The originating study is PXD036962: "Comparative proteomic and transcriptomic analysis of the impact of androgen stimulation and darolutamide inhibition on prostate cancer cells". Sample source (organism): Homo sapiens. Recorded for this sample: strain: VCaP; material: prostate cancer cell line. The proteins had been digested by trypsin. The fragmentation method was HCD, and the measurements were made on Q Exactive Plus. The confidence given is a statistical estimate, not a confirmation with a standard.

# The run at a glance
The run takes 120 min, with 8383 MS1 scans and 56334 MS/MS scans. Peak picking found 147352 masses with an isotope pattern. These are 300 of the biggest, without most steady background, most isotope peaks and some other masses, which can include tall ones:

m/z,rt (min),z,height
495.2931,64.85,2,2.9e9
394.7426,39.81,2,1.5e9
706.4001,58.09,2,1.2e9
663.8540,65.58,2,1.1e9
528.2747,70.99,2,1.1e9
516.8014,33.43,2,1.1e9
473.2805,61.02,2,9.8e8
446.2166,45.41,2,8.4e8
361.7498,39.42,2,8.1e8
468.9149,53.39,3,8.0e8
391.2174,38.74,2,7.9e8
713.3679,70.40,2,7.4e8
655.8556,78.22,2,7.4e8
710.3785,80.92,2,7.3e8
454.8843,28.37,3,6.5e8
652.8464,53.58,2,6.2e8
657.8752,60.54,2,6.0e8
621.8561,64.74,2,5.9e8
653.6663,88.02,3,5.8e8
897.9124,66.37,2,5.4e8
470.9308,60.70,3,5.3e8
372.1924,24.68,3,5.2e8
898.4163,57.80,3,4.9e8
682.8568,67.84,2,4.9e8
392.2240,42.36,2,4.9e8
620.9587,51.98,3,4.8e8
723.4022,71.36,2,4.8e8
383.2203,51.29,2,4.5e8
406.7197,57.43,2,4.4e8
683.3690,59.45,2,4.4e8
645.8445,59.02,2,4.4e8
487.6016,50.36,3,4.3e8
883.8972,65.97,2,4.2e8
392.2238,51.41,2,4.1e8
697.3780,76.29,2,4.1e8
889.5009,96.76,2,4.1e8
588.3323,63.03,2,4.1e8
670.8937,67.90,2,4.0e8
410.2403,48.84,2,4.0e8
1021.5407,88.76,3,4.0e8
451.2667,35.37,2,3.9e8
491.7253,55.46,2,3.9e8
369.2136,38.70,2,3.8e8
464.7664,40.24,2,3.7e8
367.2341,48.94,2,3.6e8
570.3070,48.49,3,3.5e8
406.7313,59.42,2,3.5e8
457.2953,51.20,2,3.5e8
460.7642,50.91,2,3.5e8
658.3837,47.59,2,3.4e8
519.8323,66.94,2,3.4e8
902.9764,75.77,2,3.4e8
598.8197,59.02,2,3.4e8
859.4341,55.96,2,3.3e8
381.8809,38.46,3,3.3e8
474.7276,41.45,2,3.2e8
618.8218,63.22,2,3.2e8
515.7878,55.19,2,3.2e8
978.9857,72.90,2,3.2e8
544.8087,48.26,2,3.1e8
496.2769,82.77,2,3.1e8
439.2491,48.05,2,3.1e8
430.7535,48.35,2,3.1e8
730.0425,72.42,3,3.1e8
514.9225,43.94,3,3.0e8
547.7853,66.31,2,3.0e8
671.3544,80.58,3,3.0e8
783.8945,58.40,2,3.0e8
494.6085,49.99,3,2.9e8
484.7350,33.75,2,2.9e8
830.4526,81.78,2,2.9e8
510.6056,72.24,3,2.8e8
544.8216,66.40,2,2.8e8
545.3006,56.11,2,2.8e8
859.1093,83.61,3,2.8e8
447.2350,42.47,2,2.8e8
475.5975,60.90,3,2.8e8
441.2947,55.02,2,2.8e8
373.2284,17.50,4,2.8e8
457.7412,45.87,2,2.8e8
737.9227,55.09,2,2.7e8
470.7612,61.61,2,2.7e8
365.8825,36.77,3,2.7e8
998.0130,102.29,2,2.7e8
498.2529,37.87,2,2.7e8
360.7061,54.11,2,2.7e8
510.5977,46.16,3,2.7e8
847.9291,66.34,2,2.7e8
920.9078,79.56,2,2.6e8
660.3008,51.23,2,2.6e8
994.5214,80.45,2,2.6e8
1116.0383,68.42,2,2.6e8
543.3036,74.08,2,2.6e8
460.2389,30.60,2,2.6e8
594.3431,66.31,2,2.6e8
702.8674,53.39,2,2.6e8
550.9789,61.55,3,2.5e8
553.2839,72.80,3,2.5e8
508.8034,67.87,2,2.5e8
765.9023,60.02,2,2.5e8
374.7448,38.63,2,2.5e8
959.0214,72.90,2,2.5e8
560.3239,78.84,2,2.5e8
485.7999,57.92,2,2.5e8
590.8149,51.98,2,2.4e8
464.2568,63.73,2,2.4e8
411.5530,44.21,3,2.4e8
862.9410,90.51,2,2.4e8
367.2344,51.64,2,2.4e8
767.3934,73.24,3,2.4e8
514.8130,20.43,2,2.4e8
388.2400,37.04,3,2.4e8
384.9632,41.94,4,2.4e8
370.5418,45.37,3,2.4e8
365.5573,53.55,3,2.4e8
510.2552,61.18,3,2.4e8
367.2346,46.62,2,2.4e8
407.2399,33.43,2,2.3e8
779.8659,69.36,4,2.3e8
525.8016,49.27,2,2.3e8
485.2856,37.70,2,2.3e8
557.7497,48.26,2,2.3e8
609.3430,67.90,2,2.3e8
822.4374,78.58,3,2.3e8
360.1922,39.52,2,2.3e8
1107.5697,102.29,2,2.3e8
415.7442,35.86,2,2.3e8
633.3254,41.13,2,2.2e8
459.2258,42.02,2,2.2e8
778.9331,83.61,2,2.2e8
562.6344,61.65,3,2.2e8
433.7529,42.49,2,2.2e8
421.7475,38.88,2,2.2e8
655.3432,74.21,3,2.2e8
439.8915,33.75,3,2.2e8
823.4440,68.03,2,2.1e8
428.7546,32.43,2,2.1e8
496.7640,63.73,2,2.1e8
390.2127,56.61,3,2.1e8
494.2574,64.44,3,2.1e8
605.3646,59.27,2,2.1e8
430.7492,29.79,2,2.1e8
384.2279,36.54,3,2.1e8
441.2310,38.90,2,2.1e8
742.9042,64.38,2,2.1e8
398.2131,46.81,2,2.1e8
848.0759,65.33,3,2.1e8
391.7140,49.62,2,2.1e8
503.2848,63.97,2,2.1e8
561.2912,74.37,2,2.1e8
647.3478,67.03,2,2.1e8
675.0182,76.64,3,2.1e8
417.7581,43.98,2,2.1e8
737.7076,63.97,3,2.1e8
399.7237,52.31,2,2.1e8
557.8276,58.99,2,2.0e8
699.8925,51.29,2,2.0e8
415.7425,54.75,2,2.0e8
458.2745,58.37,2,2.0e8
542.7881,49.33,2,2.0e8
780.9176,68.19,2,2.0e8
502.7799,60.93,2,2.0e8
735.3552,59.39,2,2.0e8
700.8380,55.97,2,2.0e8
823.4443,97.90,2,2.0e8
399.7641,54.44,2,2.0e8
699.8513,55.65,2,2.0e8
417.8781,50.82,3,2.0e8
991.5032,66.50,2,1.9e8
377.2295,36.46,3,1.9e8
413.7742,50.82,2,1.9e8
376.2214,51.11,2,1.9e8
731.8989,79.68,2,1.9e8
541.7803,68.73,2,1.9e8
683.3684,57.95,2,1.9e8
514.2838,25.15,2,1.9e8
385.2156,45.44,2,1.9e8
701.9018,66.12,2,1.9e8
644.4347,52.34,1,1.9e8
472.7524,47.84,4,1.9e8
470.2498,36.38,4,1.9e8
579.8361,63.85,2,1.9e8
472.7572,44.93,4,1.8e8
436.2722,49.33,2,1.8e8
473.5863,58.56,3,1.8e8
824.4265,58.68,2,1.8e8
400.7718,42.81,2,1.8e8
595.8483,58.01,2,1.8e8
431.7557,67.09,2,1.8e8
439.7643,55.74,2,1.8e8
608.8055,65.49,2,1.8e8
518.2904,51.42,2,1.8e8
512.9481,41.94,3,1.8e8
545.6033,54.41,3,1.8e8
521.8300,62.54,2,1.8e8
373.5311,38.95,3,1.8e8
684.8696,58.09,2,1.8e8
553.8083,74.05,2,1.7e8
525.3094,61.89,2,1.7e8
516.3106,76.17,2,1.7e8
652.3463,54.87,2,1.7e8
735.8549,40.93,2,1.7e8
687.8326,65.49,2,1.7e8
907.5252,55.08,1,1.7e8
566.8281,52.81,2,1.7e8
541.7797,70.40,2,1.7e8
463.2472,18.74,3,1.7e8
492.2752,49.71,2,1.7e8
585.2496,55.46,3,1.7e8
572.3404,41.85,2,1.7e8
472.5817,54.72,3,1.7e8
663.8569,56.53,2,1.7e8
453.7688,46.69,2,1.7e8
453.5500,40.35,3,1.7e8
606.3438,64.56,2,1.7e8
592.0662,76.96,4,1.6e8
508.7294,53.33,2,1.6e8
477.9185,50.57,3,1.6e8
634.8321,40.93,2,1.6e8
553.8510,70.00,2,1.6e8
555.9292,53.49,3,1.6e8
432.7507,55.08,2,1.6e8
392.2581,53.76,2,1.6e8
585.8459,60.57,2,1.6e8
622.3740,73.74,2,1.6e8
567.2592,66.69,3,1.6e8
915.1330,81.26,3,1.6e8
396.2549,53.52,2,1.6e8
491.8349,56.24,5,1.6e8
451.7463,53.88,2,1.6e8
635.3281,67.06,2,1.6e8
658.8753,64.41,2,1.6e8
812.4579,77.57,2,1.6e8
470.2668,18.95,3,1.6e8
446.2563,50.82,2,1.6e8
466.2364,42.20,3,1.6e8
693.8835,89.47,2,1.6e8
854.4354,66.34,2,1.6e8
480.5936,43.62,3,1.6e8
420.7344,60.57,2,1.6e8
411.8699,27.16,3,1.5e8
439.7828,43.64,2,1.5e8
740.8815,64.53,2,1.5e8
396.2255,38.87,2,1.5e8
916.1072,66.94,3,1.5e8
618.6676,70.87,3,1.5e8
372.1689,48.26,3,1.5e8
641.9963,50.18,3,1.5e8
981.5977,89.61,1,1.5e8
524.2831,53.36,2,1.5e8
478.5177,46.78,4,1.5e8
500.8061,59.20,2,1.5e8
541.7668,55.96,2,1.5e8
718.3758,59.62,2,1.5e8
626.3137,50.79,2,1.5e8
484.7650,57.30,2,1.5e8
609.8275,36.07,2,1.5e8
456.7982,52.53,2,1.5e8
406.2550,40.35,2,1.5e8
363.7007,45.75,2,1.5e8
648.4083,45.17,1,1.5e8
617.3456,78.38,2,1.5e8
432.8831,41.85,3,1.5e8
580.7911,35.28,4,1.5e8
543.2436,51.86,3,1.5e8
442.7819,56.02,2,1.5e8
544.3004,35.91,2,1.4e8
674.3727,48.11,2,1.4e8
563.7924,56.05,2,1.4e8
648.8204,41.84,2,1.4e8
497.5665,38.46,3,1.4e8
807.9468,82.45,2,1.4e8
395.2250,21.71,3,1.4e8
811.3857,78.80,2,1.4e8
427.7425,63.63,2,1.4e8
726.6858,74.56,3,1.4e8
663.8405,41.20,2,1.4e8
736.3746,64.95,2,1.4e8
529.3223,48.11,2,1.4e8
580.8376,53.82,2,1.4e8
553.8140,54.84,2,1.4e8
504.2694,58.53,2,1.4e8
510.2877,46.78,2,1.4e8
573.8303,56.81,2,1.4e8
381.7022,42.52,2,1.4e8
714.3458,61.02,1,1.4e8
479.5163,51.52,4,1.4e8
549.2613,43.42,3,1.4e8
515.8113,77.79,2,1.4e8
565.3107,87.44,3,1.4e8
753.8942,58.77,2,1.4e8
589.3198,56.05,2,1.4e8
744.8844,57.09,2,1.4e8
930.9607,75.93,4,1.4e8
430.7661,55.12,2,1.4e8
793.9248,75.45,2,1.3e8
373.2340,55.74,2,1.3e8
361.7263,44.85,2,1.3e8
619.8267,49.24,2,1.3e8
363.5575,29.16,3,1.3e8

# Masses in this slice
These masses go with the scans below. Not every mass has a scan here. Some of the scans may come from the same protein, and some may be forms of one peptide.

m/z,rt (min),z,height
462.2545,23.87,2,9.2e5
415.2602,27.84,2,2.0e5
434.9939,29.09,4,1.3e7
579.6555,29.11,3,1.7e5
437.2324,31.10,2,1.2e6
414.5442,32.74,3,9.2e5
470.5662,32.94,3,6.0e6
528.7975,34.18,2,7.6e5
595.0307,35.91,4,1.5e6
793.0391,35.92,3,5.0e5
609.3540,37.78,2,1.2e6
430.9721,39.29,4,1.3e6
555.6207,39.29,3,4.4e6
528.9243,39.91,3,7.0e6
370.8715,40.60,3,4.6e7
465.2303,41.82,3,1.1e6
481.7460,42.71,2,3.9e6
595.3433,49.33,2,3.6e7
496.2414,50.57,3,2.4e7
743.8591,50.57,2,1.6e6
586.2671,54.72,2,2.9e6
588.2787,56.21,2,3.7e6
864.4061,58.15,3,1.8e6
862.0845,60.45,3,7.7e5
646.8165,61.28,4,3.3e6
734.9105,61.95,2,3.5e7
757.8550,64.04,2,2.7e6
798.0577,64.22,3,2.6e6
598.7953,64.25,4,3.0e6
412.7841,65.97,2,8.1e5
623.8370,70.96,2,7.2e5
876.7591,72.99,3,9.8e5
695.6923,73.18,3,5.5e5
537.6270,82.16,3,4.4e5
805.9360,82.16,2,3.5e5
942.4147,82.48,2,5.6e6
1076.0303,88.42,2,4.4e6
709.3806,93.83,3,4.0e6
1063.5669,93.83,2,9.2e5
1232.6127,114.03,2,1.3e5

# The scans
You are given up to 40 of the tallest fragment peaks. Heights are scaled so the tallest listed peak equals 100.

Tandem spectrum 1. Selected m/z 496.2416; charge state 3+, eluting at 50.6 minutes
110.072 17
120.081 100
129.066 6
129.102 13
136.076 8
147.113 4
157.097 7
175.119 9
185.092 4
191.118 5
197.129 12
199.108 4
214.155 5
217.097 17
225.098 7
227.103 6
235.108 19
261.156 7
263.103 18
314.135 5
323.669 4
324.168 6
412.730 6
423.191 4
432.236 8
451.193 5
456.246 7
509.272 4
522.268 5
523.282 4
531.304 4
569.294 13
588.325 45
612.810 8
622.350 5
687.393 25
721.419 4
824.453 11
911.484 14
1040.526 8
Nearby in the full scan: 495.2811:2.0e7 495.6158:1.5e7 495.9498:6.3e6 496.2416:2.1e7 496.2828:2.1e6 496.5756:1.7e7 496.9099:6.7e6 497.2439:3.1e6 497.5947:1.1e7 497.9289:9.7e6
Explained peaks: H immonium at 110.072 | F immonium at 120.081 | VG-CO internal at 129.102 | VG internal at 157.097 | y1 at 175.119 | SP internal at 185.092 | PE-CO internal at 199.108 | SH internal at 225.098 | PE internal at 227.103 | a2 at 235.108 | b2 at 263.103 | SPE internal at 314.135 | SHV internal at 324.168 | y7 2+ at 412.730 | y3 at 432.236 | PESH internal at 451.193 | y8 2+ at 456.246 | y4 at 531.304 | y10 2+ at 569.294 | y5 at 588.325 | y11 2+ at 612.810 | y6 at 687.393 | y7 at 824.453 | y8 at 911.484 | y9 at 1040.526
Shortlist:
- FDSPESHVGVAWR | confident
From: Cystathionine beta-synthase (CBS, P35520)

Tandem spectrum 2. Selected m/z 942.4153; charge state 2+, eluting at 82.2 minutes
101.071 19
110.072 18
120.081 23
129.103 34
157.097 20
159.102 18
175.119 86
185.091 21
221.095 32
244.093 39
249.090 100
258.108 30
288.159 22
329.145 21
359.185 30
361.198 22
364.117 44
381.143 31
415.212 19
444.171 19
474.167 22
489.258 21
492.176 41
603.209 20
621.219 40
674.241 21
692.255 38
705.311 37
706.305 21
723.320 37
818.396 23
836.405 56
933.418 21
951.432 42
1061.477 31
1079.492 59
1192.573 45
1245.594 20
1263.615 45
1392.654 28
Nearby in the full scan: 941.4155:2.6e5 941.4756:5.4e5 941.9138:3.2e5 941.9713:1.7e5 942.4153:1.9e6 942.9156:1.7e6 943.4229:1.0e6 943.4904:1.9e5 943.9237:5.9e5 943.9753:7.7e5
Explained peaks: none
Shortlist: no peptide assigned

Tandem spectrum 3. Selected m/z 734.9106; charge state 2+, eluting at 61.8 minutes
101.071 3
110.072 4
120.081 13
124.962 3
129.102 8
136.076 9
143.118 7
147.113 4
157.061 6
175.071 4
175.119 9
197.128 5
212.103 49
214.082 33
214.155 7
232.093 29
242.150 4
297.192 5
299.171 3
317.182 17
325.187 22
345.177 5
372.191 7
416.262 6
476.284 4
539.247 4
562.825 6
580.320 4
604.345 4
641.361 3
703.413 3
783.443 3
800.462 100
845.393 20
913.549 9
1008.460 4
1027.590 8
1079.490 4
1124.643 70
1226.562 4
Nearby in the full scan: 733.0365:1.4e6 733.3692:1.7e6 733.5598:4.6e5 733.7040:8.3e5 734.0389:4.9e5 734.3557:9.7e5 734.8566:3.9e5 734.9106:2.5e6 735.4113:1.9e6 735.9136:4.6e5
Explained peaks: Q immonium at 101.071 | b2-H2O at 157.061 | b2 at 175.071 | y1 at 175.119 | PV internal at 197.128 | PN internal at 212.103 | b3-H2O at 214.082 | b3 at 232.093 | a4 at 317.182 | LPN internal at 325.187 | b4 at 345.177 | y4 at 476.284 | b6-NH3 at 539.247 | y10 2+ at 562.825 | y5 at 604.345 | y6 at 703.413 | y7-NH3 at 783.443 | y7 at 800.462 | y8 at 913.549 | y9 at 1027.590 | y10 at 1124.643
Shortlist:
- SSGLPNIPVQTISR | confident
From: Transferrin receptor protein 1 (TFRC, P02786)

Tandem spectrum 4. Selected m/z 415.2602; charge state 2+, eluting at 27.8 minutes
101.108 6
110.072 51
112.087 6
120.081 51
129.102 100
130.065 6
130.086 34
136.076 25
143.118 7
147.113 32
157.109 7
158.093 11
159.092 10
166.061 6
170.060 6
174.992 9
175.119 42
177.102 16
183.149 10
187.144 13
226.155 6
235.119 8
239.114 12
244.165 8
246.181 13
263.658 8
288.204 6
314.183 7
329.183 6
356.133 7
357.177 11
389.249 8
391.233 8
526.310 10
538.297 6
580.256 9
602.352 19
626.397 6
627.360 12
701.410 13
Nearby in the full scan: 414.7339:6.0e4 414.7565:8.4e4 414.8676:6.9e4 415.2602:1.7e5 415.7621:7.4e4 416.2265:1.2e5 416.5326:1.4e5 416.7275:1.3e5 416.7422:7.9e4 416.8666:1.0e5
Explained peaks: a1 at 101.108 | y1-H2O at 129.102 | y1-NH3 at 130.086 | y1 at 147.113 | y2 at 246.181 | y6 at 602.352 | y7 at 701.410
Shortlist:
- KVADGLVK | probable
From: Dynactin subunit 3 (DCTN3, O75935)

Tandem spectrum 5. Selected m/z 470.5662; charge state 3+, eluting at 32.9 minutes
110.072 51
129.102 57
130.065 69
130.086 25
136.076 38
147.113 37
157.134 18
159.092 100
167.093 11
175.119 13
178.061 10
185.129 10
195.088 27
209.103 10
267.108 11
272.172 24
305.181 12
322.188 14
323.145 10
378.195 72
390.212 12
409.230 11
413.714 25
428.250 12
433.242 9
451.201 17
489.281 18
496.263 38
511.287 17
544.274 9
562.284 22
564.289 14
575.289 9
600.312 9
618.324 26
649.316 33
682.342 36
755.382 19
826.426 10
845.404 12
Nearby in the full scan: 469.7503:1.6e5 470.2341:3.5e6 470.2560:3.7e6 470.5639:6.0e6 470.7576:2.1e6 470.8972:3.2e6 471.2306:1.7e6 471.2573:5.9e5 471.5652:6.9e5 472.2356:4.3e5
Explained peaks: y1-H2O at 129.102 | y1-NH3 at 130.086 | y1 at 147.113 | W immonium at 159.092 | y3 at 305.181 | b4 at 428.250 | y4 at 433.242 | b5-CH4SO at 511.287 | y5-H2O at 544.274 | y5 at 562.284 | b5 at 575.289 | y6 at 649.316
Shortlist:
- KLGEM[+15.9949]WSEQSAK | probable
From: High mobility group protein B2 (HMGB2, P26583)

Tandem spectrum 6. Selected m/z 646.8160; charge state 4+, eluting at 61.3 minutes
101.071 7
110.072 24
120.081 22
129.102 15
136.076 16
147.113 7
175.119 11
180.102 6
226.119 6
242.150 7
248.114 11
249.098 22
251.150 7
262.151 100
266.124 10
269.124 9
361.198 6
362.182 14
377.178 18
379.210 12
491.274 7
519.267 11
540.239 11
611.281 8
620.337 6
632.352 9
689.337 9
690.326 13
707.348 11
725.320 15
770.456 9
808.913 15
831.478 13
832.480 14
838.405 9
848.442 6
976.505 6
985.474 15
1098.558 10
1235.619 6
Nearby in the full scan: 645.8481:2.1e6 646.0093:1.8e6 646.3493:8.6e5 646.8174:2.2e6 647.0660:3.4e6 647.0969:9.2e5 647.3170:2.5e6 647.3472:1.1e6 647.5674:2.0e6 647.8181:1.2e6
Explained peaks: a1 at 101.071 | H immonium at 110.072 | F immonium at 120.081 | Y immonium at 136.076 | y1 at 175.119 | b2-H2O at 248.114 | b2-NH3 at 249.098 | HI internal at 251.150 | y2 at 262.151 | b2 at 266.124 | NPG internal at 269.124 | b3-H2O at 361.198 | b3-NH3 at 362.182 | y3 at 377.178 | b3 at 379.210 | PGNLH internal at 519.267 | y4 at 540.239 | y5 at 611.281 | PGNLHL internal at 632.352 | b6-H2O at 689.337 | b6-NH3 at 690.326 | b6 at 707.348 | y6 at 725.320 | y14 2+ at 808.913 | y7 at 838.405 | y8 at 985.474 | y9 at 1098.558 | y10 at 1235.619
Shortlist:
- QHIVNDM[+15.9949]NPGNLHLFINAYN[+0.9840]SR | confident
From: Protein NDRG1 (NDRG1, Q92597)

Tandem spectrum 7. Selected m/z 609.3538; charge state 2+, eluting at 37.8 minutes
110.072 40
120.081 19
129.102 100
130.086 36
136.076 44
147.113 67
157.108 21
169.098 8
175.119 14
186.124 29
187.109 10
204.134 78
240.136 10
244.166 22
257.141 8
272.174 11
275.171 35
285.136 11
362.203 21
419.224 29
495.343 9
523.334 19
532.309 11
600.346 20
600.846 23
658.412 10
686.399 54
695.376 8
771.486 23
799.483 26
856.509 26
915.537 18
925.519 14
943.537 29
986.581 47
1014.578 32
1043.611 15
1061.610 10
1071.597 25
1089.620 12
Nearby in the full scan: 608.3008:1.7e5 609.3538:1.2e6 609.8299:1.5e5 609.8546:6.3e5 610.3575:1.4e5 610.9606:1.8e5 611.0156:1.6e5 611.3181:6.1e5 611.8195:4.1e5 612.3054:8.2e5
Explained peaks: y1-H2O at 129.102 | y1-NH3 at 130.086 | Y immonium at 136.076 | y1 at 147.113 | PA internal at 169.098 | y2-H2O at 186.124 | y2-NH3 at 187.109 | y2 at 204.134 | y3 at 275.171 | y4 at 362.203 | y5 at 419.224 | a5 at 495.343 | b5 at 523.334 | y6 at 532.309 | precursor-H2O 2+ at 600.346 | precursor-NH3 2+ at 600.846 | b6 at 686.399 | y7 at 695.376 | a7 at 771.486 | b7 at 799.483 | b8 at 856.509 | a9 at 915.537 | b9-H2O at 925.519 | b9 at 943.537 | a10 at 986.581 | b10 at 1014.578 | y11 at 1061.610 | b11 at 1071.597
Shortlist:
- RPAVVYIGSAGK | confident
From: Probable ATP-dependent RNA helicase DDX23 (DDX23, Q9BUQ8)

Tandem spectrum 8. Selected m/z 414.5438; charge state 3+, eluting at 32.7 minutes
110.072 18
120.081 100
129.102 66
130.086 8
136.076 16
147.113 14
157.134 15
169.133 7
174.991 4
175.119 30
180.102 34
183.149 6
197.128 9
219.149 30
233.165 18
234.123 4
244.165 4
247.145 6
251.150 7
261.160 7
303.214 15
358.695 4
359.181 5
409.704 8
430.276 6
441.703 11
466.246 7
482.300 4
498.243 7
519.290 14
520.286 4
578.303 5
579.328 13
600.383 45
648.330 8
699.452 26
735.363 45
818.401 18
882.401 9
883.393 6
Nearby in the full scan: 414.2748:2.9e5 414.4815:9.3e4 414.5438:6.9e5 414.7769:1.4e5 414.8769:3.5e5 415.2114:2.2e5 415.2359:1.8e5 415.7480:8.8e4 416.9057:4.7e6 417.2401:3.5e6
Explained peaks: F immonium at 120.081 | y1 at 175.119 | a2 at 219.149 | FL-CO internal at 233.165 | b2 at 247.145 | FL internal at 261.160 | y2 at 303.214 | y6-H2O 2+ at 359.181 | y7-CH4SO 2+ at 409.704 | y7 2+ at 441.703 | y8-CH4SO 2+ at 466.246 | y8 2+ at 498.243 | y4 at 519.290 | y5 at 648.330 | y6 at 735.363 | y7-CH4SO at 818.401 | y7 at 882.401
Shortlist:
- VFLM[+15.9949]SESEKR | confident
From: Probable ATP-dependent RNA helicase DDX23 (DDX23, Q9BUQ8)

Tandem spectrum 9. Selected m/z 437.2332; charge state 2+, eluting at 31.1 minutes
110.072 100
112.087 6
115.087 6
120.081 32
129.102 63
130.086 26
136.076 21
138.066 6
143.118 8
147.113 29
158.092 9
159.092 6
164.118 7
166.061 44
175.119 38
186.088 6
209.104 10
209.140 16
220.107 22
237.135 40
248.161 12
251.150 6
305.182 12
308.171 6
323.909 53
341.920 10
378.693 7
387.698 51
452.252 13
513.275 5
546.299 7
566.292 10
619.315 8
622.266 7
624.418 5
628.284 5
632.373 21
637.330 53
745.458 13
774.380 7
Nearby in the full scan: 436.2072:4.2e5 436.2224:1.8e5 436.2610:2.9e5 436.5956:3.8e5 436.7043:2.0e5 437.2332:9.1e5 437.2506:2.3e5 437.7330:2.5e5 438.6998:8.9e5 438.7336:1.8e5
Explained peaks: H immonium at 110.072 | F immonium at 120.081 | y1-H2O at 129.102 | y1-NH3 at 130.086 | y1 at 147.113 | AN-CO internal at 158.092 | AN internal at 186.088 | HA internal at 209.104 | a2 at 209.140 | b2 at 237.135 | y2 at 248.161 | y3 at 305.182 | b3 at 308.171 | y7-H2O 2+ at 378.693 | y7 2+ at 387.698 | y4 at 452.252 | y5 at 566.292 | y6-H2O at 619.315 | y6 at 637.330
Shortlist:
- VHANFGTK | confident
From: Transferrin receptor protein 1 (TFRC, P02786)

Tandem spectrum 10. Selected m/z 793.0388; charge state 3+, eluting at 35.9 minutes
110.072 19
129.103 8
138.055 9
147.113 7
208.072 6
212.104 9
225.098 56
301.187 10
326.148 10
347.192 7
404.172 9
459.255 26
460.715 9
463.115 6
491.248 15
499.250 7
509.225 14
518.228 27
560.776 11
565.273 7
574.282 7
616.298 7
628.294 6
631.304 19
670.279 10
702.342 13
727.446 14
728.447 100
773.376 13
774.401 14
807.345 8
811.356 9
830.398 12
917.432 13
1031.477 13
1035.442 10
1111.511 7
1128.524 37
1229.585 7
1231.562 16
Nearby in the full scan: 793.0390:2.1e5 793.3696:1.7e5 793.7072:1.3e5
Explained peaks: H immonium at 110.072 | y1-H2O at 129.103 | y1 at 147.113 | PN internal at 212.104 | b2 at 225.098 | y3 at 301.187 | b3 at 326.148 | b8 2+ at 404.172 | y5 at 459.255 | b9 2+ at 460.715 | b10-H2O 2+ at 509.225 | b10 2+ at 518.228 | y6 at 574.282 | y7 at 631.304 | b7 at 670.279 | y8 at 702.342 | y9 at 773.376 | b8 at 807.345 | y10 at 830.398 | y11 at 917.432 | y12 at 1031.477 | b10 at 1035.442 | y13-NH3 at 1111.511 | y13 at 1128.524 | y14 at 1229.585 | b12-H2O at 1231.562
Shortlist:
- SHTSEGAHLDITPNSGAAGN[+0.9840]SAGPK | confident
From: Protein NDRG1 (NDRG1, Q92597)

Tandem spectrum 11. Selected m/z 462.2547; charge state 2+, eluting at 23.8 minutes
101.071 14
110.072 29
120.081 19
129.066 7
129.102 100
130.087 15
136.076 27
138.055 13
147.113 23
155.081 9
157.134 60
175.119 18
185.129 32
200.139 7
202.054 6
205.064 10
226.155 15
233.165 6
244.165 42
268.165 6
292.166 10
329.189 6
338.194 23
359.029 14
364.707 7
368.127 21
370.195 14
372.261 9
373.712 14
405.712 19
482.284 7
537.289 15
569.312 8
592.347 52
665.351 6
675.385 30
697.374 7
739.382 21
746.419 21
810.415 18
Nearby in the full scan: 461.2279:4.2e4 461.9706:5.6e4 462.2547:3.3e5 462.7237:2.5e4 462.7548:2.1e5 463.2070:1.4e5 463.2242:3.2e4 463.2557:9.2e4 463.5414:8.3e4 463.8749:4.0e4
Explained peaks: y1-H2O at 129.102 | y1-NH3 at 130.087 | Y immonium at 136.076 | y1 at 147.113 | a2 at 157.134 | b2 at 185.129 | M[+15.9949]G internal at 205.064 | y2-H2O at 226.155 | y2 at 244.165 | y4 2+ at 268.165 | YK internal at 292.166 | y6-CH4SO 2+ at 338.194 | M[+15.9949]GY internal at 368.127 | y6 2+ at 370.195 | y3 at 372.261 | y7-CH4SO 2+ at 373.712 | y7 2+ at 405.712 | y5 at 592.347 | y6-CH4SO at 675.385 | y6 at 739.382 | y7-CH4SO at 746.419 | y7 at 810.415
Shortlist:
- LAM[+15.9949]GYKPK | confident
From: Trifunctional enzyme subunit beta, mitochondrial (HADHB, P55084)

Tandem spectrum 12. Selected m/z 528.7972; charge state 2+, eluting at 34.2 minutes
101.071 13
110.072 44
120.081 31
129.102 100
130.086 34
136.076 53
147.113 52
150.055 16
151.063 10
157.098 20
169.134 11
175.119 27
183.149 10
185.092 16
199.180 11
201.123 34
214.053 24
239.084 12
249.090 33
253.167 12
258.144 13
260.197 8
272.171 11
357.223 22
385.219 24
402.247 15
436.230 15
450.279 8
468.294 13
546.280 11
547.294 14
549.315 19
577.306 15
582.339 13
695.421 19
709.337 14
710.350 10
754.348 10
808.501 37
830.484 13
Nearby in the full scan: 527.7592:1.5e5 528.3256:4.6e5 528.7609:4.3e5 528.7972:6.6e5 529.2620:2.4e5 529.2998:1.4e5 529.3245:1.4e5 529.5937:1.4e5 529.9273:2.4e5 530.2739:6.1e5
Explained peaks: H immonium at 110.072 | y1-H2O at 129.102 | y1-NH3 at 130.086 | y1 at 147.113 | b2-CH4SO at 185.092 | b2 at 249.090 | y2 at 260.197 | INHA internal at 436.230 | y4-H2O at 450.279 | y4 at 468.294 | y5 at 582.339 | y6 at 695.421 | b6-NH3 at 709.337 | y7 at 808.501
Shortlist:
- TM[+15.9949]LINHALK | confident
From: Origin recognition complex subunit 4 (ORC4, O43929)

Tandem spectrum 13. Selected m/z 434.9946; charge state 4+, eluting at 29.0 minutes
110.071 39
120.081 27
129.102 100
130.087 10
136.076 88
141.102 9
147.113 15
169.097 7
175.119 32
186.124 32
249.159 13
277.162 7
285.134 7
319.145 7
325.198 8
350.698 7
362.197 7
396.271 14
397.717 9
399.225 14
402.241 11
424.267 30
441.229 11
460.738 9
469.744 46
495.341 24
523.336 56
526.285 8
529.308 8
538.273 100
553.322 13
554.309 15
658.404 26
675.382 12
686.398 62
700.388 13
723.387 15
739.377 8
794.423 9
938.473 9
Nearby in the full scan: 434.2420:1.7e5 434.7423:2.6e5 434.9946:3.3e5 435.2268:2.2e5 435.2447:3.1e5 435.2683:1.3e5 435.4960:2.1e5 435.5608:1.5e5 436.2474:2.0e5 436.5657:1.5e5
Against scan 7, this peptide measures about 519.26 Da heavier. Recurring here: that scan's b5 and b6. Shifted by that mass: that scan's y2 to 723.387 (y6 here), y3 to 794.423 (y7 here), y5 to 938.473 (y9 here).
Explained peaks: H immonium at 110.071 | Y immonium at 136.076 | PA-CO internal at 141.102 | PA internal at 169.097 | y1 at 175.119 | GK internal at 186.124 | b3 at 325.198 | y6 2+ at 362.197 | a4 at 396.271 | y7 2+ at 397.717 | b4 at 424.267 | y9-H2O 2+ at 460.738 | y9 2+ at 469.744 | a5 at 495.341 | b5 at 523.336 | y10 2+ at 526.285 | y4 at 538.273 | a6 at 658.404 | b6 at 686.398 | y6 at 723.387 | y7 at 794.423 | y9 at 938.473
Shortlist:
- RPAVVYIGSAGKPHER | confident
From: Probable ATP-dependent RNA helicase DDX23 (DDX23, Q9BUQ8)

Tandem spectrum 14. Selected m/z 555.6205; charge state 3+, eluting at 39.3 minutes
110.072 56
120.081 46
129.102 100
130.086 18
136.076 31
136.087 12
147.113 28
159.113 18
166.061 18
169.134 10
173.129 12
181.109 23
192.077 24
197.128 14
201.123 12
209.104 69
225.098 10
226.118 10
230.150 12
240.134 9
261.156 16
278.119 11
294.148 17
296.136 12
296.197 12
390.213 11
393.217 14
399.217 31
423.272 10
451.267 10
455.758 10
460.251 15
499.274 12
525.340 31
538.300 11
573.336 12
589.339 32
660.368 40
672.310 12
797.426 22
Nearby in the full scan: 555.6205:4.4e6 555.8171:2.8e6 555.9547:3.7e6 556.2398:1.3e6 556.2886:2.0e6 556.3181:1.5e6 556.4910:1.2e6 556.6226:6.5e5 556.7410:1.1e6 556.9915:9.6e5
Explained peaks: H immonium at 110.072 | F immonium at 120.081 | y1-H2O at 129.102 | y1-NH3 at 130.086 | Y immonium at 136.076 | y1 at 147.113 | PV-CO internal at 169.134 | a2 at 181.109 | PV internal at 197.128 | b2 at 209.104 | HS internal at 225.098 | y2-CH4SO at 230.150 | y2 at 294.148 | b3 at 296.136 | PVV internal at 296.197 | y3 at 393.217 | y5-CH4SO at 525.340 | y5 at 589.339 | b6 at 672.310
Shortlist:
- AHSVYNFEKPVVM[+15.9949]K | confident
From: Origin recognition complex subunit 4 (ORC4, O43929)

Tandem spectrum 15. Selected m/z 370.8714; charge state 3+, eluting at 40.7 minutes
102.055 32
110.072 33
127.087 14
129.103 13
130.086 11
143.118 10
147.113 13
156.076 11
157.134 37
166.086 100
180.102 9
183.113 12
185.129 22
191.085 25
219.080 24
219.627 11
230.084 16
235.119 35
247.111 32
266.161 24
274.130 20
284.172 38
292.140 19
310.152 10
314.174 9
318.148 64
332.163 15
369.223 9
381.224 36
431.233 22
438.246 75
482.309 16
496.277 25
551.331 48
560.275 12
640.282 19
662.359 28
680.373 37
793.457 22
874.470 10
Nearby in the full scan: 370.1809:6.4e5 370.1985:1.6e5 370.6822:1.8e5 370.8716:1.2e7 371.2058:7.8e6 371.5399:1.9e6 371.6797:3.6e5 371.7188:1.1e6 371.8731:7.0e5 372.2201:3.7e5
Explained peaks: E immonium at 102.055 | H immonium at 110.072 | y1-H2O at 129.103 | y1-NH3 at 130.086 | y1 at 147.113 | AL-CO internal at 157.134 | b2-CH4SO at 183.113 | AL internal at 185.129 | M[+15.9949]A-CO internal at 191.085 | M[+15.9949]A internal at 219.080 | y4 2+ at 219.627 | PH internal at 235.119 | b2 at 247.111 | y2-H2O at 266.161 | y2 at 284.172 | GPH internal at 292.140 | ALE internal at 314.174 | b3 at 318.148 | M[+15.9949]AL internal at 332.163 | y3 at 381.224 | b4 at 431.233 | y4 at 438.246 | b5-CH4SO at 496.277 | y5 at 551.331 | b5 at 560.275 | y6-H2O at 662.359 | y6 at 680.373 | y7 at 793.457
Shortlist:
- VM[+15.9949]ALELGPHK | confident
From: L-xylulose reductase (DCXR, Q7Z4W1)

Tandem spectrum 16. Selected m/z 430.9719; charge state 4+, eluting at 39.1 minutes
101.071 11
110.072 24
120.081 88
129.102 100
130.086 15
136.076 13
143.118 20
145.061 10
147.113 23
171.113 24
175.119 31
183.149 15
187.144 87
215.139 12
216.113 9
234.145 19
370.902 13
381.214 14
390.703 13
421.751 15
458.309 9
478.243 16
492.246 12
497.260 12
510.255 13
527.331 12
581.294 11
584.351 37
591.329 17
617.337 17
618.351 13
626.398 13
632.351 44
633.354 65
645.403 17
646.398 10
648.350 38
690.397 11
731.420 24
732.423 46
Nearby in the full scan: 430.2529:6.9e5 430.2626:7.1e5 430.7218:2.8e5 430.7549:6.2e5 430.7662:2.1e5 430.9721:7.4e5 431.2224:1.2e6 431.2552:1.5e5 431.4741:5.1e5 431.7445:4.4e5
Explained peaks: H immonium at 110.072 | F immonium at 120.081 | b2 2+ at 129.102 | y1-NH3 at 130.086 | y1 at 147.113 | y2 at 234.145 | y3 at 381.214 | b7 2+ at 390.703 | KHPD internal at 478.243 | y4-H2O at 492.246 | b9 2+ at 497.260 | y4 at 510.255 | y5 at 581.294
Shortlist:
- KKHPDSSVNFAEFSK | confident
From: High mobility group protein B2 (HMGB2, P26583)

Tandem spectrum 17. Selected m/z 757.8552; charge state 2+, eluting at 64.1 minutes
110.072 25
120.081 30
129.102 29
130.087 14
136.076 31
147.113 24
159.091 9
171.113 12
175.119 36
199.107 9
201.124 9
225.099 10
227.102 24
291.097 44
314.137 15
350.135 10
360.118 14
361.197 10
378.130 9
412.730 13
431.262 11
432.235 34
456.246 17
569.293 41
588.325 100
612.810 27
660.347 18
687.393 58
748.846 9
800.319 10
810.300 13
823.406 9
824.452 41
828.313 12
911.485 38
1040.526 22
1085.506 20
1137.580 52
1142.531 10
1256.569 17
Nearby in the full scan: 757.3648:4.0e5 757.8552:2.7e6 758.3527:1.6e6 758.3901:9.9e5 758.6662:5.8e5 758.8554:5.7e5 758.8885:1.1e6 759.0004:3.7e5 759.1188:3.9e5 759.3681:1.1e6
Against scan 1, this peptide measures about 27.99 Da heavier. Recurring here: scan 1's y6, y7, y7 2+, y8, y8 2+, y9, y10 2+ and y11 2+. Shifted by that mass: scan 1's b2 to 291.097.
Explained peaks: H immonium at 110.072 | F immonium at 120.081 | W immonium at 159.091 | VA internal at 171.113 | y1 at 175.119 | PE-CO internal at 199.107 | SH internal at 225.099 | PE internal at 227.102 | b2 at 291.097 | SPE internal at 314.137 | a3 at 350.135 | b3-H2O at 360.118 | y2 at 361.197 | b3 at 378.130 | y7 2+ at 412.730 | y3 at 432.235 | y8 2+ at 456.246 | y10 2+ at 569.293 | y5 at 588.325 | y11 2+ at 612.810 | y6 at 687.393 | precursor-H2O 2+ at 748.846 | a7 at 800.319 | b7-H2O at 810.300 | y7 at 824.452 | b7 at 828.313 | y8 at 911.485 | y9 at 1040.526 | y10 at 1137.580
Shortlist:
- [+27.9949]-FDSPESHVGVAWR | probable
From: Cystathionine beta-synthase (CBS, P35520)

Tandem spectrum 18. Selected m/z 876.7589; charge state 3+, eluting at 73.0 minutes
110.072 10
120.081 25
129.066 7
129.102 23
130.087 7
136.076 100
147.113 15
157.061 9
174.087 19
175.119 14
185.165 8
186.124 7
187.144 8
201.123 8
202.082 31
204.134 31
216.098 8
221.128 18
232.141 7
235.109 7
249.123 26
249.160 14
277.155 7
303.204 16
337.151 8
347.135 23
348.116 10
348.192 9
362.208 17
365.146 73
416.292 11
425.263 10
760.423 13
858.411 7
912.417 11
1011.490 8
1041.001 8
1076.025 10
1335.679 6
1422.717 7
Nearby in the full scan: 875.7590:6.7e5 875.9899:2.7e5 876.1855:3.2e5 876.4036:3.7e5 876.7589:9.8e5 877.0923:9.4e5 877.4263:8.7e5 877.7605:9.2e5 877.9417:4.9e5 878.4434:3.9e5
Explained peaks: H immonium at 110.072 | F immonium at 120.081 | y1-H2O at 129.102 | y1-NH3 at 130.087 | Y immonium at 136.076 | y1 at 147.113 | a2 at 174.087 | y2-H2O at 186.124 | b2 at 202.082 | y2 at 204.134 | NT internal at 216.098 | TF-CO internal at 221.128 | AY internal at 235.109 | TF internal at 249.123 | YI-CO internal at 249.160 | YI internal at 277.155 | y3 at 303.204 | a3 at 337.151 | b3-H2O at 347.135 | b3-NH3 at 348.116 | YIA internal at 348.192 | b3 at 365.146 | y4 at 416.292 | y7 at 760.423 | y20 2+ at 1076.025 | y13 at 1335.679 | y14 at 1422.717
Shortlist:
- NSYIAYIEDHSGNGTFVNTELVGK | probable
From: Serine/threonine-protein kinase Chk2 (CHEK2, O96017)

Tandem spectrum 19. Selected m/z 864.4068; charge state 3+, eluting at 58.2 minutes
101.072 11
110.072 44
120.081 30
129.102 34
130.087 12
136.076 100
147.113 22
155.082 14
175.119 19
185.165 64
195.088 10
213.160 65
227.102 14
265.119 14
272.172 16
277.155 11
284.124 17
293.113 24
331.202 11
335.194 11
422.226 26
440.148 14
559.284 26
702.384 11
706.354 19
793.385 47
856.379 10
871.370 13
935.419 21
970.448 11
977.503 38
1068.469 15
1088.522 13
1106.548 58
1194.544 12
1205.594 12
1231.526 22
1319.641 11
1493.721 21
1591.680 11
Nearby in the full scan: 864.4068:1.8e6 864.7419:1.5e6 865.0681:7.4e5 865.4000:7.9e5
Explained peaks: H immonium at 110.072 | F immonium at 120.081 | y1-H2O at 129.102 | y1-NH3 at 130.087 | Y immonium at 136.076 | y1 at 147.113 | GP internal at 155.082 | a2 at 185.165 | b2 at 213.160 | PE internal at 227.102 | YE-CO internal at 265.119 | LY internal at 277.155 | GPE internal at 284.124 | YE internal at 293.113 | y3 at 335.194 | y4 at 422.226 | YEM[+15.9949] internal at 440.148 | y5 at 559.284 | y6 at 706.354 | y7 at 793.385 | b8 at 935.419 | y18 2+ at 970.448 | y9 at 977.503 | y10 at 1106.548 | y14 at 1493.721
Shortlist:
- VLYEM[+15.9949]GPEYSSNVELASFHSTSK | confident
From: Alanine aminotransferase 2 (GPT2, Q8TD30)

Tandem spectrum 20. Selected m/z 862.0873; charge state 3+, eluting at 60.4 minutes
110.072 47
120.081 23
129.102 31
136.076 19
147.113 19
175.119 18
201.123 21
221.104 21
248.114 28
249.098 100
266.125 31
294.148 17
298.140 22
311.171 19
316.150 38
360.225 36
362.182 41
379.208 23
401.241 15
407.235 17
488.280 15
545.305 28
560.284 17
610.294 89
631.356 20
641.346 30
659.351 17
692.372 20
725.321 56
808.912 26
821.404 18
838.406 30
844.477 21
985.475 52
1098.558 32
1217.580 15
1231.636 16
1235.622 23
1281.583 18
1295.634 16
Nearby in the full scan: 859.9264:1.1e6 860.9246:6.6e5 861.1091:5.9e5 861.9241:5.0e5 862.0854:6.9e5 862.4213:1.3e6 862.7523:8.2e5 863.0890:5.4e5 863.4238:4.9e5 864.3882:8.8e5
Same neutral mass as scan 6, in a different charge state. A modification may sit on another residue here, which would move the fragments between the two sites. The peaks in common include scan 6's b3, y1, y6, y7, y8, y9, y10 and y14 2+.
Explained peaks: H immonium at 110.072 | F immonium at 120.081 | Y immonium at 136.076 | y1 at 175.119 | b2-H2O at 248.114 | b2-NH3 at 249.098 | b2 at 266.125 | b3-NH3 at 362.182 | b3 at 379.208 | y5 at 610.294 | y6 at 725.321 | y14 2+ at 808.912 | y7 at 838.406 | y8 at 985.475 | y9 at 1098.558 | y10 at 1235.622
Shortlist:
- QHIVNDM[+15.9949]NPGNLHLFIN[+0.9840]AYNSR | probable
From: Protein NDRG1 (NDRG1, Q92597)

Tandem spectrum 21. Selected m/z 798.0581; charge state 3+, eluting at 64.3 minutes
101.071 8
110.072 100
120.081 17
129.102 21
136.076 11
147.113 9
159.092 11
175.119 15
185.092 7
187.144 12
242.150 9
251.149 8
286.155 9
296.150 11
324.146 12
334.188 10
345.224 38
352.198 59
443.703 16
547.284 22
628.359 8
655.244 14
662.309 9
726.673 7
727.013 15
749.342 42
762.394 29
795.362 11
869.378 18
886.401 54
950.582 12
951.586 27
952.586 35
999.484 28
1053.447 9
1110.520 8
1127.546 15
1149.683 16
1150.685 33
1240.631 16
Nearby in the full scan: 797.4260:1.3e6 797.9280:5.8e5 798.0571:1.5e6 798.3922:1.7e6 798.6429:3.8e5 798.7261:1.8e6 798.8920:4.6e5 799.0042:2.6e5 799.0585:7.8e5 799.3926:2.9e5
Explained peaks: Q immonium at 101.071 | H immonium at 110.072 | W immonium at 159.092 | y1 at 175.119 | PS internal at 185.092 | a2 at 187.144 | LQ internal at 242.150 | LH internal at 251.149 | HW-CO internal at 296.150 | HW internal at 324.146 | b3-H2O at 334.188 | y3 at 345.224 | b3 at 352.198 | y8 2+ at 443.703 | y5 at 547.284 | y6 at 662.309 | y7 at 749.342 | y14 2+ at 762.394 | b7 at 869.378 | y8 at 886.401 | y9 at 999.484 | y10-NH3 at 1110.520 | y10 at 1127.546 | y11 at 1240.631
Shortlist:
- TLHWDTDPSVLQLHSDSDLGR | confident
From: Cytoplasmic dynein 1 intermediate chain 2 (DYNC1I2, Q13409)

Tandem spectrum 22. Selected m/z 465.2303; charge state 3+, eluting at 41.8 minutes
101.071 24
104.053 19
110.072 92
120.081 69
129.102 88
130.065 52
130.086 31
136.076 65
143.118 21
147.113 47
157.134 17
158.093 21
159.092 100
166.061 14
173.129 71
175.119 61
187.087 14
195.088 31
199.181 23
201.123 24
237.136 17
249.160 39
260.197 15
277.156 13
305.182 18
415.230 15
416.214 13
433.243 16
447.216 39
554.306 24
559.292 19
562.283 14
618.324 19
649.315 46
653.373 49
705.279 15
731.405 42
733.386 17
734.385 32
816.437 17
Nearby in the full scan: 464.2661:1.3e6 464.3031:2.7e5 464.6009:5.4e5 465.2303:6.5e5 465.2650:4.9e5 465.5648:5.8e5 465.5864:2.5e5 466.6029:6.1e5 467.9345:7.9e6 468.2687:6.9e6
Relative to scan 5, this peptide measures about 16.01 Da lighter. The peaks in common include that scan's y1, y3, y4, y5 and y6. Shifted by that mass: scan 5's b5 to 559.292.
Explained peaks: Q immonium at 101.071 | M immonium at 104.053 | y1-H2O at 129.102 | y1-NH3 at 130.086 | y1 at 147.113 | W immonium at 159.092 | y2-NH3 at 201.123 | y3 at 305.182 | y4-H2O at 415.230 | y4-NH3 at 416.214 | y4 at 433.243 | b5 at 559.292 | y5 at 562.283 | y6 at 649.315
Shortlist:
- KLGEMWSEQSAK | confident
From: High mobility group protein B2 (HMGB2, P26583)

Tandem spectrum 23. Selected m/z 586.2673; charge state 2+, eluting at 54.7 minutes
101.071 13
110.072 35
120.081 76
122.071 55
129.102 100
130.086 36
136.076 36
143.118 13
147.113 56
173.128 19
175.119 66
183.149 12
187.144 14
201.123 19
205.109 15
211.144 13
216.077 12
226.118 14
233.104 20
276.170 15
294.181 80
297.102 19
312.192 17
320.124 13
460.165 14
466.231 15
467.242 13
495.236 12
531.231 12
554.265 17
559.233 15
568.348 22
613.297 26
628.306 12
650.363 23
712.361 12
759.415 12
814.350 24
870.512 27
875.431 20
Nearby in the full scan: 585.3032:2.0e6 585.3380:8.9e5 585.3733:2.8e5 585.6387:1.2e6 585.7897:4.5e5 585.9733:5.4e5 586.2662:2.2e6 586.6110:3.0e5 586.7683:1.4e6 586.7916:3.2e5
Explained peaks: H immonium at 110.072 | F immonium at 120.081 | y1-H2O at 129.102 | y1-NH3 at 130.086 | Y immonium at 136.076 | y1 at 147.113 | y2-H2O at 276.170 | y2 at 294.181 | b2 at 297.102 | FGD internal at 320.124 | b3 at 460.165 | y4 at 466.231 | b4 at 559.233 | y5 at 613.297 | y6 at 712.361 | y7 at 875.431
Shortlist:
- [+27.9949]-HMYVFGDFK | probable
From: Endoplasmic reticulum resident protein 44 (ERP44, Q9BS26)

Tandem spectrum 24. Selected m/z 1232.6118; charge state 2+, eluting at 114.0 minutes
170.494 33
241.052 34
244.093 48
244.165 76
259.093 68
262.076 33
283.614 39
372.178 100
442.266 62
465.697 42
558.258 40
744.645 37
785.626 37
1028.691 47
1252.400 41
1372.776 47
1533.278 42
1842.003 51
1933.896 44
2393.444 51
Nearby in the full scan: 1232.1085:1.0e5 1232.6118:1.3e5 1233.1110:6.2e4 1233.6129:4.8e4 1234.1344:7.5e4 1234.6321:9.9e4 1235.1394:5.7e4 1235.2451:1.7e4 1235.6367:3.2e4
Explained peaks: y2 at 244.165 | b2 at 259.093 | b3 at 372.178 | y4 at 442.266
Shortlist:
- EELLNEFSEGFELLEELPTPK via the M+1 peak | possible
From: EEF1A lysine methyltransferase 2 (EEF1AKMT2, Q5JPI9), if the peptide is right

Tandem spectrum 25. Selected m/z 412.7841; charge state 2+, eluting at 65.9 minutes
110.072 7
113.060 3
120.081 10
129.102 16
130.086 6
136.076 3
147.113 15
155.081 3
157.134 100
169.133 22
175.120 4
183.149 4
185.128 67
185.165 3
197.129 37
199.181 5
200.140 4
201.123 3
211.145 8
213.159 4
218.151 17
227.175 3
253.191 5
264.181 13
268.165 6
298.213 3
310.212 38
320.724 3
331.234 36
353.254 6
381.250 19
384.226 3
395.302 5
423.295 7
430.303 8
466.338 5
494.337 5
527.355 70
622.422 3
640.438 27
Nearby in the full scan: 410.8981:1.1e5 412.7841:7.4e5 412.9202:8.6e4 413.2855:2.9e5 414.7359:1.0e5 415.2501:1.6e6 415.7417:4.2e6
Explained peaks: y1-H2O at 129.102 | y1-NH3 at 130.086 | y1 at 147.113 | a2 at 157.134 | PV-CO internal at 169.133 | LP-CO internal at 183.149 | b2 at 185.128 | VL-CO internal at 185.165 | PV internal at 197.129 | LL-CO internal at 199.181 | y2-H2O at 200.140 | y2-NH3 at 201.123 | LP internal at 211.145 | VL internal at 213.159 | y2 at 218.151 | LL internal at 227.175 | y5 2+ at 264.181 | b3 at 298.213 | LPV internal at 310.212 | y6 2+ at 320.724 | y3 at 331.234 | PVLA internal at 381.250 | LLPV internal at 423.295 | y4 at 430.303 | a5 at 466.338 | b5 at 494.337 | y5 at 527.355 | y6 at 640.438
Shortlist:
- ALLPVLAK | confident
From: Pentatricopeptide repeat-containing protein 1, mitochondrial (PTCD1, O75127)

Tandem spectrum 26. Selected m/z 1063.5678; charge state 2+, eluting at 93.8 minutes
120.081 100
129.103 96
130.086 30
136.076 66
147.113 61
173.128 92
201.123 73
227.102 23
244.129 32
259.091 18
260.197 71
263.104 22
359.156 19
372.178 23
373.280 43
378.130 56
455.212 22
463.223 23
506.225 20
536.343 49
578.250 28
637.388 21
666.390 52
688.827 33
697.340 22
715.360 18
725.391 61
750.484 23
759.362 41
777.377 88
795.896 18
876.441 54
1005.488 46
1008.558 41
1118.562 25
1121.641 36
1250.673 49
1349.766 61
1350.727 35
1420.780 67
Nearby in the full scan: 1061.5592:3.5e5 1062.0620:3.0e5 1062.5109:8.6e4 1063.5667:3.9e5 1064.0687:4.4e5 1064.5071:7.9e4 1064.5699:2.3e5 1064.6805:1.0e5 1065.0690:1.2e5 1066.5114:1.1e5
Explained peaks: F immonium at 120.081 | y1-H2O at 129.103 | y1-NH3 at 130.086 | Y immonium at 136.076 | y1 at 147.113 | a2 at 173.128 | b2 at 201.123 | DK internal at 244.129 | EE internal at 259.091 | y2 at 260.197 | FD internal at 263.104 | DDK internal at 359.156 | EIE internal at 372.178 | y3 at 373.280 | FDD internal at 378.130 | b4 at 463.223 | FDDK internal at 506.225 | y4 at 536.343 | b5 at 578.250 | y5 at 637.388 | b12 2+ at 688.827 | y6 at 750.484 | b7-H2O at 759.362 | b7 at 777.377 | b14 2+ at 795.896 | b8 at 876.441 | b9 at 1005.488 | y8 at 1008.558 | b10 at 1118.562 | y9 at 1121.641 | y10 at 1250.673 | y11 at 1349.766 | y12 at 1420.780
Shortlist:
- SLFDDKAVEIEELTYIIK | confident
From: Syntaxin-5 (STX5, Q13190)

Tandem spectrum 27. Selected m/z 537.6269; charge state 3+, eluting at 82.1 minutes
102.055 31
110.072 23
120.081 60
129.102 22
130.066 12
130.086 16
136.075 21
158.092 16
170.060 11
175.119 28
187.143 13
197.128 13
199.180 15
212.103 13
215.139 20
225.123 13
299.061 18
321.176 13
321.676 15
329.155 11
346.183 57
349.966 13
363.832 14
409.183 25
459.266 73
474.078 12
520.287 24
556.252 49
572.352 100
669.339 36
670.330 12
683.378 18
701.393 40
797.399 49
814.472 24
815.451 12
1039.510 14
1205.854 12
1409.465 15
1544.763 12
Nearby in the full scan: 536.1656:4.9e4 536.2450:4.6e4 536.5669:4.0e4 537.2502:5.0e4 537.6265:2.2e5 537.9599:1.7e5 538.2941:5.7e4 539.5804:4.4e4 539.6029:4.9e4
Explained peaks: E immonium at 102.055 | H immonium at 110.072 | F immonium at 120.081 | y1-NH3 at 158.092 | y1 at 175.119 | y3-NH3 at 329.155 | y3 at 346.183 | b4 at 409.183 | y4 at 459.266 | b5 at 556.252 | y5 at 572.352 | b6 at 669.339 | y6-H2O at 683.378 | y6 at 701.393 | b7 at 797.399 | y7 at 814.472 | b9 at 1039.510
Shortlist:
- N[+0.9840]GVHFLQLELINGR | probable
From: Guanine nucleotide-exchange factor SEC12 (PREB, Q9HCU5)

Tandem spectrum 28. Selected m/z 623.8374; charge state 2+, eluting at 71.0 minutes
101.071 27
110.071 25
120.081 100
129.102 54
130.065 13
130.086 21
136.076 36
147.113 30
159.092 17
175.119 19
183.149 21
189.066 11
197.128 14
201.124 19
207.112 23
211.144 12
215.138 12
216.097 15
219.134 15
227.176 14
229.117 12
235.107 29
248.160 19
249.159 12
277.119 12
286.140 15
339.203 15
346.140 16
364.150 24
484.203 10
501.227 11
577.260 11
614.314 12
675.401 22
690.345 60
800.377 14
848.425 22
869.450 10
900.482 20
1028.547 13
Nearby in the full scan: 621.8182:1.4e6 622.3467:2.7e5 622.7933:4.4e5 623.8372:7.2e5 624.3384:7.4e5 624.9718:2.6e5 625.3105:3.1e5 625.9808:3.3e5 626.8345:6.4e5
Explained peaks: Q immonium at 101.071 | F immonium at 120.081 | y2-H2O at 201.124 | y2 at 219.134 | PIQ internal at 339.203 | b5 at 577.260 | b6 at 690.345 | b8 at 900.482 | b9 at 1028.547
Shortlist:
- KFGEDLPIQLS | probable
From: Exonuclease 3'-5' domain-containing protein 2 (EXD2, Q9NVH0)

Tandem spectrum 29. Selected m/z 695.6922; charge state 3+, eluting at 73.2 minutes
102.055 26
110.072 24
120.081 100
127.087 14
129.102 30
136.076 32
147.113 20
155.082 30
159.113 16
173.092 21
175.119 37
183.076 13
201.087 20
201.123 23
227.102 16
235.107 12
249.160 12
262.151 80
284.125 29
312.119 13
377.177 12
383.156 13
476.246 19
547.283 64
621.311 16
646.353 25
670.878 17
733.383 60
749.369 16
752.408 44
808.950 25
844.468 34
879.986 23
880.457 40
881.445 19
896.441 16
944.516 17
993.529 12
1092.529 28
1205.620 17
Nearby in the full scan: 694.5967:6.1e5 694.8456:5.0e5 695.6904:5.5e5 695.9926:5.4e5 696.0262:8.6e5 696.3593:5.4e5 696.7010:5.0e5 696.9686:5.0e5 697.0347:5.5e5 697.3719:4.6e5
Explained peaks: E immonium at 102.055 | H immonium at 110.072 | F immonium at 120.081 | a2 at 127.087 | b2 at 155.082 | TA internal at 173.092 | y1 at 175.119 | PE internal at 227.102 | FS internal at 235.107 | y2 at 262.151 | b3 at 284.125 | y3 at 377.177 | y4 at 476.246 | y5 at 547.283 | y6 at 646.353 | y7 at 733.383 | y8 at 880.457 | y9 at 993.529 | b11 at 1092.529 | b12 at 1205.620
Shortlist:
- GPELLGSHETALFSVAVDSR | confident
From: Guanine nucleotide-exchange factor SEC12 (PREB, Q9HCU5)

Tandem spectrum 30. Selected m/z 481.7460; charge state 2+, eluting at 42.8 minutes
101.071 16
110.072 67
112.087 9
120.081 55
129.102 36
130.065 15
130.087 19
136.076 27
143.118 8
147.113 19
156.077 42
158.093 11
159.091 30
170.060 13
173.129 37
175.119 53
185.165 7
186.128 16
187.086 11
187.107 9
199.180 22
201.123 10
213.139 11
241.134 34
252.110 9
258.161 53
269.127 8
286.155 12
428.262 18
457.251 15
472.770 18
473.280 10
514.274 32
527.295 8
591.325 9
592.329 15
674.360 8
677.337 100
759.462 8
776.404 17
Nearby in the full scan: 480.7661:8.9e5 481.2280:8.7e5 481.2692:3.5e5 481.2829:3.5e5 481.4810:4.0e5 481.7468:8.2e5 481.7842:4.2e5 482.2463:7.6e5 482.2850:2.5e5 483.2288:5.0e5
Explained peaks: R-NH3 immonium at 112.087 | Y immonium at 136.076 | y1-NH3 at 158.093 | W immonium at 159.091 | y1 at 175.119 | a2 at 258.161 | b2 at 286.155 | y5 at 457.251 | y6 at 514.274 | y7 at 677.337 | y8 at 776.404
Shortlist:
- WVYGPGGAR | confident
From: Dynactin subunit 3 (DCTN3, O75935)

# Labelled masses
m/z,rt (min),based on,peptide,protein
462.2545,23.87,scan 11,LAM[+15.9949]GYKPK,HADHB
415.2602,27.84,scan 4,KVADGLVK,DCTN3
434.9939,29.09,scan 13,RPAVVYIGSAGKPHER,DDX23
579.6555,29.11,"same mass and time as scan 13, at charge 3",RPAVVYIGSAGKPHER,DDX23
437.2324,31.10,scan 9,VHANFGTK,TFRC
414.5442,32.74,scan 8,VFLM[+15.9949]SESEKR,DDX23
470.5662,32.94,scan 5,KLGEM[+15.9949]WSEQSAK,HMGB2
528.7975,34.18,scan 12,TM[+15.9949]LINHALK,ORC4
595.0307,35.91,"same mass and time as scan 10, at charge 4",SHTSEGAHLDITPNSGAAGN[+0.9840]SAGPK,NDRG1
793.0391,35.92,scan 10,SHTSEGAHLDITPNSGAAGN[+0.9840]SAGPK,NDRG1
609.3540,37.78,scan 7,RPAVVYIGSAGK,DDX23
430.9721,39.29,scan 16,KKHPDSSVNFAEFSK,HMGB2
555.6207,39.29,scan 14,AHSVYNFEKPVVM[+15.9949]K,ORC4
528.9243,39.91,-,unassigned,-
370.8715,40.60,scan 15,VM[+15.9949]ALELGPHK,DCXR
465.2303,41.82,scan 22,KLGEMWSEQSAK,HMGB2
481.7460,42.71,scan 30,WVYGPGGAR,DCTN3
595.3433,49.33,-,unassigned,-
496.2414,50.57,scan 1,FDSPESHVGVAWR,CBS
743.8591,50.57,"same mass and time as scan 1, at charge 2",FDSPESHVGVAWR,CBS
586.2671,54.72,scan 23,[+27.9949]-HMYVFGDFK,ERP44
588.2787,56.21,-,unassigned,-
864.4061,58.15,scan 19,VLYEM[+15.9949]GPEYSSNVELASFHSTSK,GPT2
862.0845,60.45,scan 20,QHIVNDM[+15.9949]NPGNLHLFIN[+0.9840]AYNSR,NDRG1
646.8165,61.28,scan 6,QHIVNDM[+15.9949]NPGNLHLFINAYN[+0.9840]SR,NDRG1
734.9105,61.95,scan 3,SSGLPNIPVQTISR,TFRC
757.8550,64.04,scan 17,[+27.9949]-FDSPESHVGVAWR,CBS
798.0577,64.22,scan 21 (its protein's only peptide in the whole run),TLHWDTDPSVLQLHSDSDLGR,DYNC1I2 (rests on one peptide)
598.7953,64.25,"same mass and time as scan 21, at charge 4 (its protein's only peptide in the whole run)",TLHWDTDPSVLQLHSDSDLGR,DYNC1I2 (rests on one peptide)
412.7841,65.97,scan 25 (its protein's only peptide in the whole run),ALLPVLAK,PTCD1 (rests on one peptide)
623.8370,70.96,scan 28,KFGEDLPIQLS,EXD2
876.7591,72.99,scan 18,NSYIAYIEDHSGNGTFVNTELVGK,CHEK2
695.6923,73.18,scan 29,GPELLGSHETALFSVAVDSR,PREB
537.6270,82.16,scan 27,N[+0.9840]GVHFLQLELINGR,PREB
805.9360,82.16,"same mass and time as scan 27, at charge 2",N[+0.9840]GVHFLQLELINGR,PREB
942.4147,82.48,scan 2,unassigned,-
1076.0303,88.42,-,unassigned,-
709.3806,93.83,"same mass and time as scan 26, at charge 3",SLFDDKAVEIEELTYIIK,STX5
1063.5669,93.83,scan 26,SLFDDKAVEIEELTYIIK,STX5
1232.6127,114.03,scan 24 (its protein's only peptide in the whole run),EELLNEFSEGFELLEELPTPK via the M+1 peak (uncertain),"EEF1AKMT2, if the peptide is right (rests on one peptide)"

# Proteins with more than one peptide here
- Scans 3 and 9: 2 peptides of Transferrin receptor protein 1 (TFRC, P02786). These scans cover residues 233-240 and 326-339 of its 760 residues.
- Scans 4 and 30: 2 peptides of Dynactin subunit 3 (DCTN3, O75935). These scans cover residues 20-28 and 32-39 of its 186 residues.
- Scans 5, 16 and 22: 2 peptides of High mobility group protein B2 (HMGB2, P26583). These scans cover residues 29-43 and 128-139 of its 209 residues.
- Scans 6, 10 and 20: 2 peptides of Protein NDRG1 (NDRG1, Q92597). These scans cover residues 213-234 and 364-388 of its 394 residues.
- Scans 7, 8 and 13: 3 peptides of Probable ATP-dependent RNA helicase DDX23 (DDX23, Q9BUQ8). These scans cover residues 623-638 and 643-652 of its 820 residues.
- Scans 12 and 14: 2 peptides of Origin recognition complex subunit 4 (ORC4, O43929). These scans cover residues 74-82 and 361-374 of its 436 residues.
- Scans 27 and 29: 2 peptides of Guanine nucleotide-exchange factor SEC12 (PREB, Q9HCU5). These scans cover residues 43-56 and 358-377 of its 417 residues.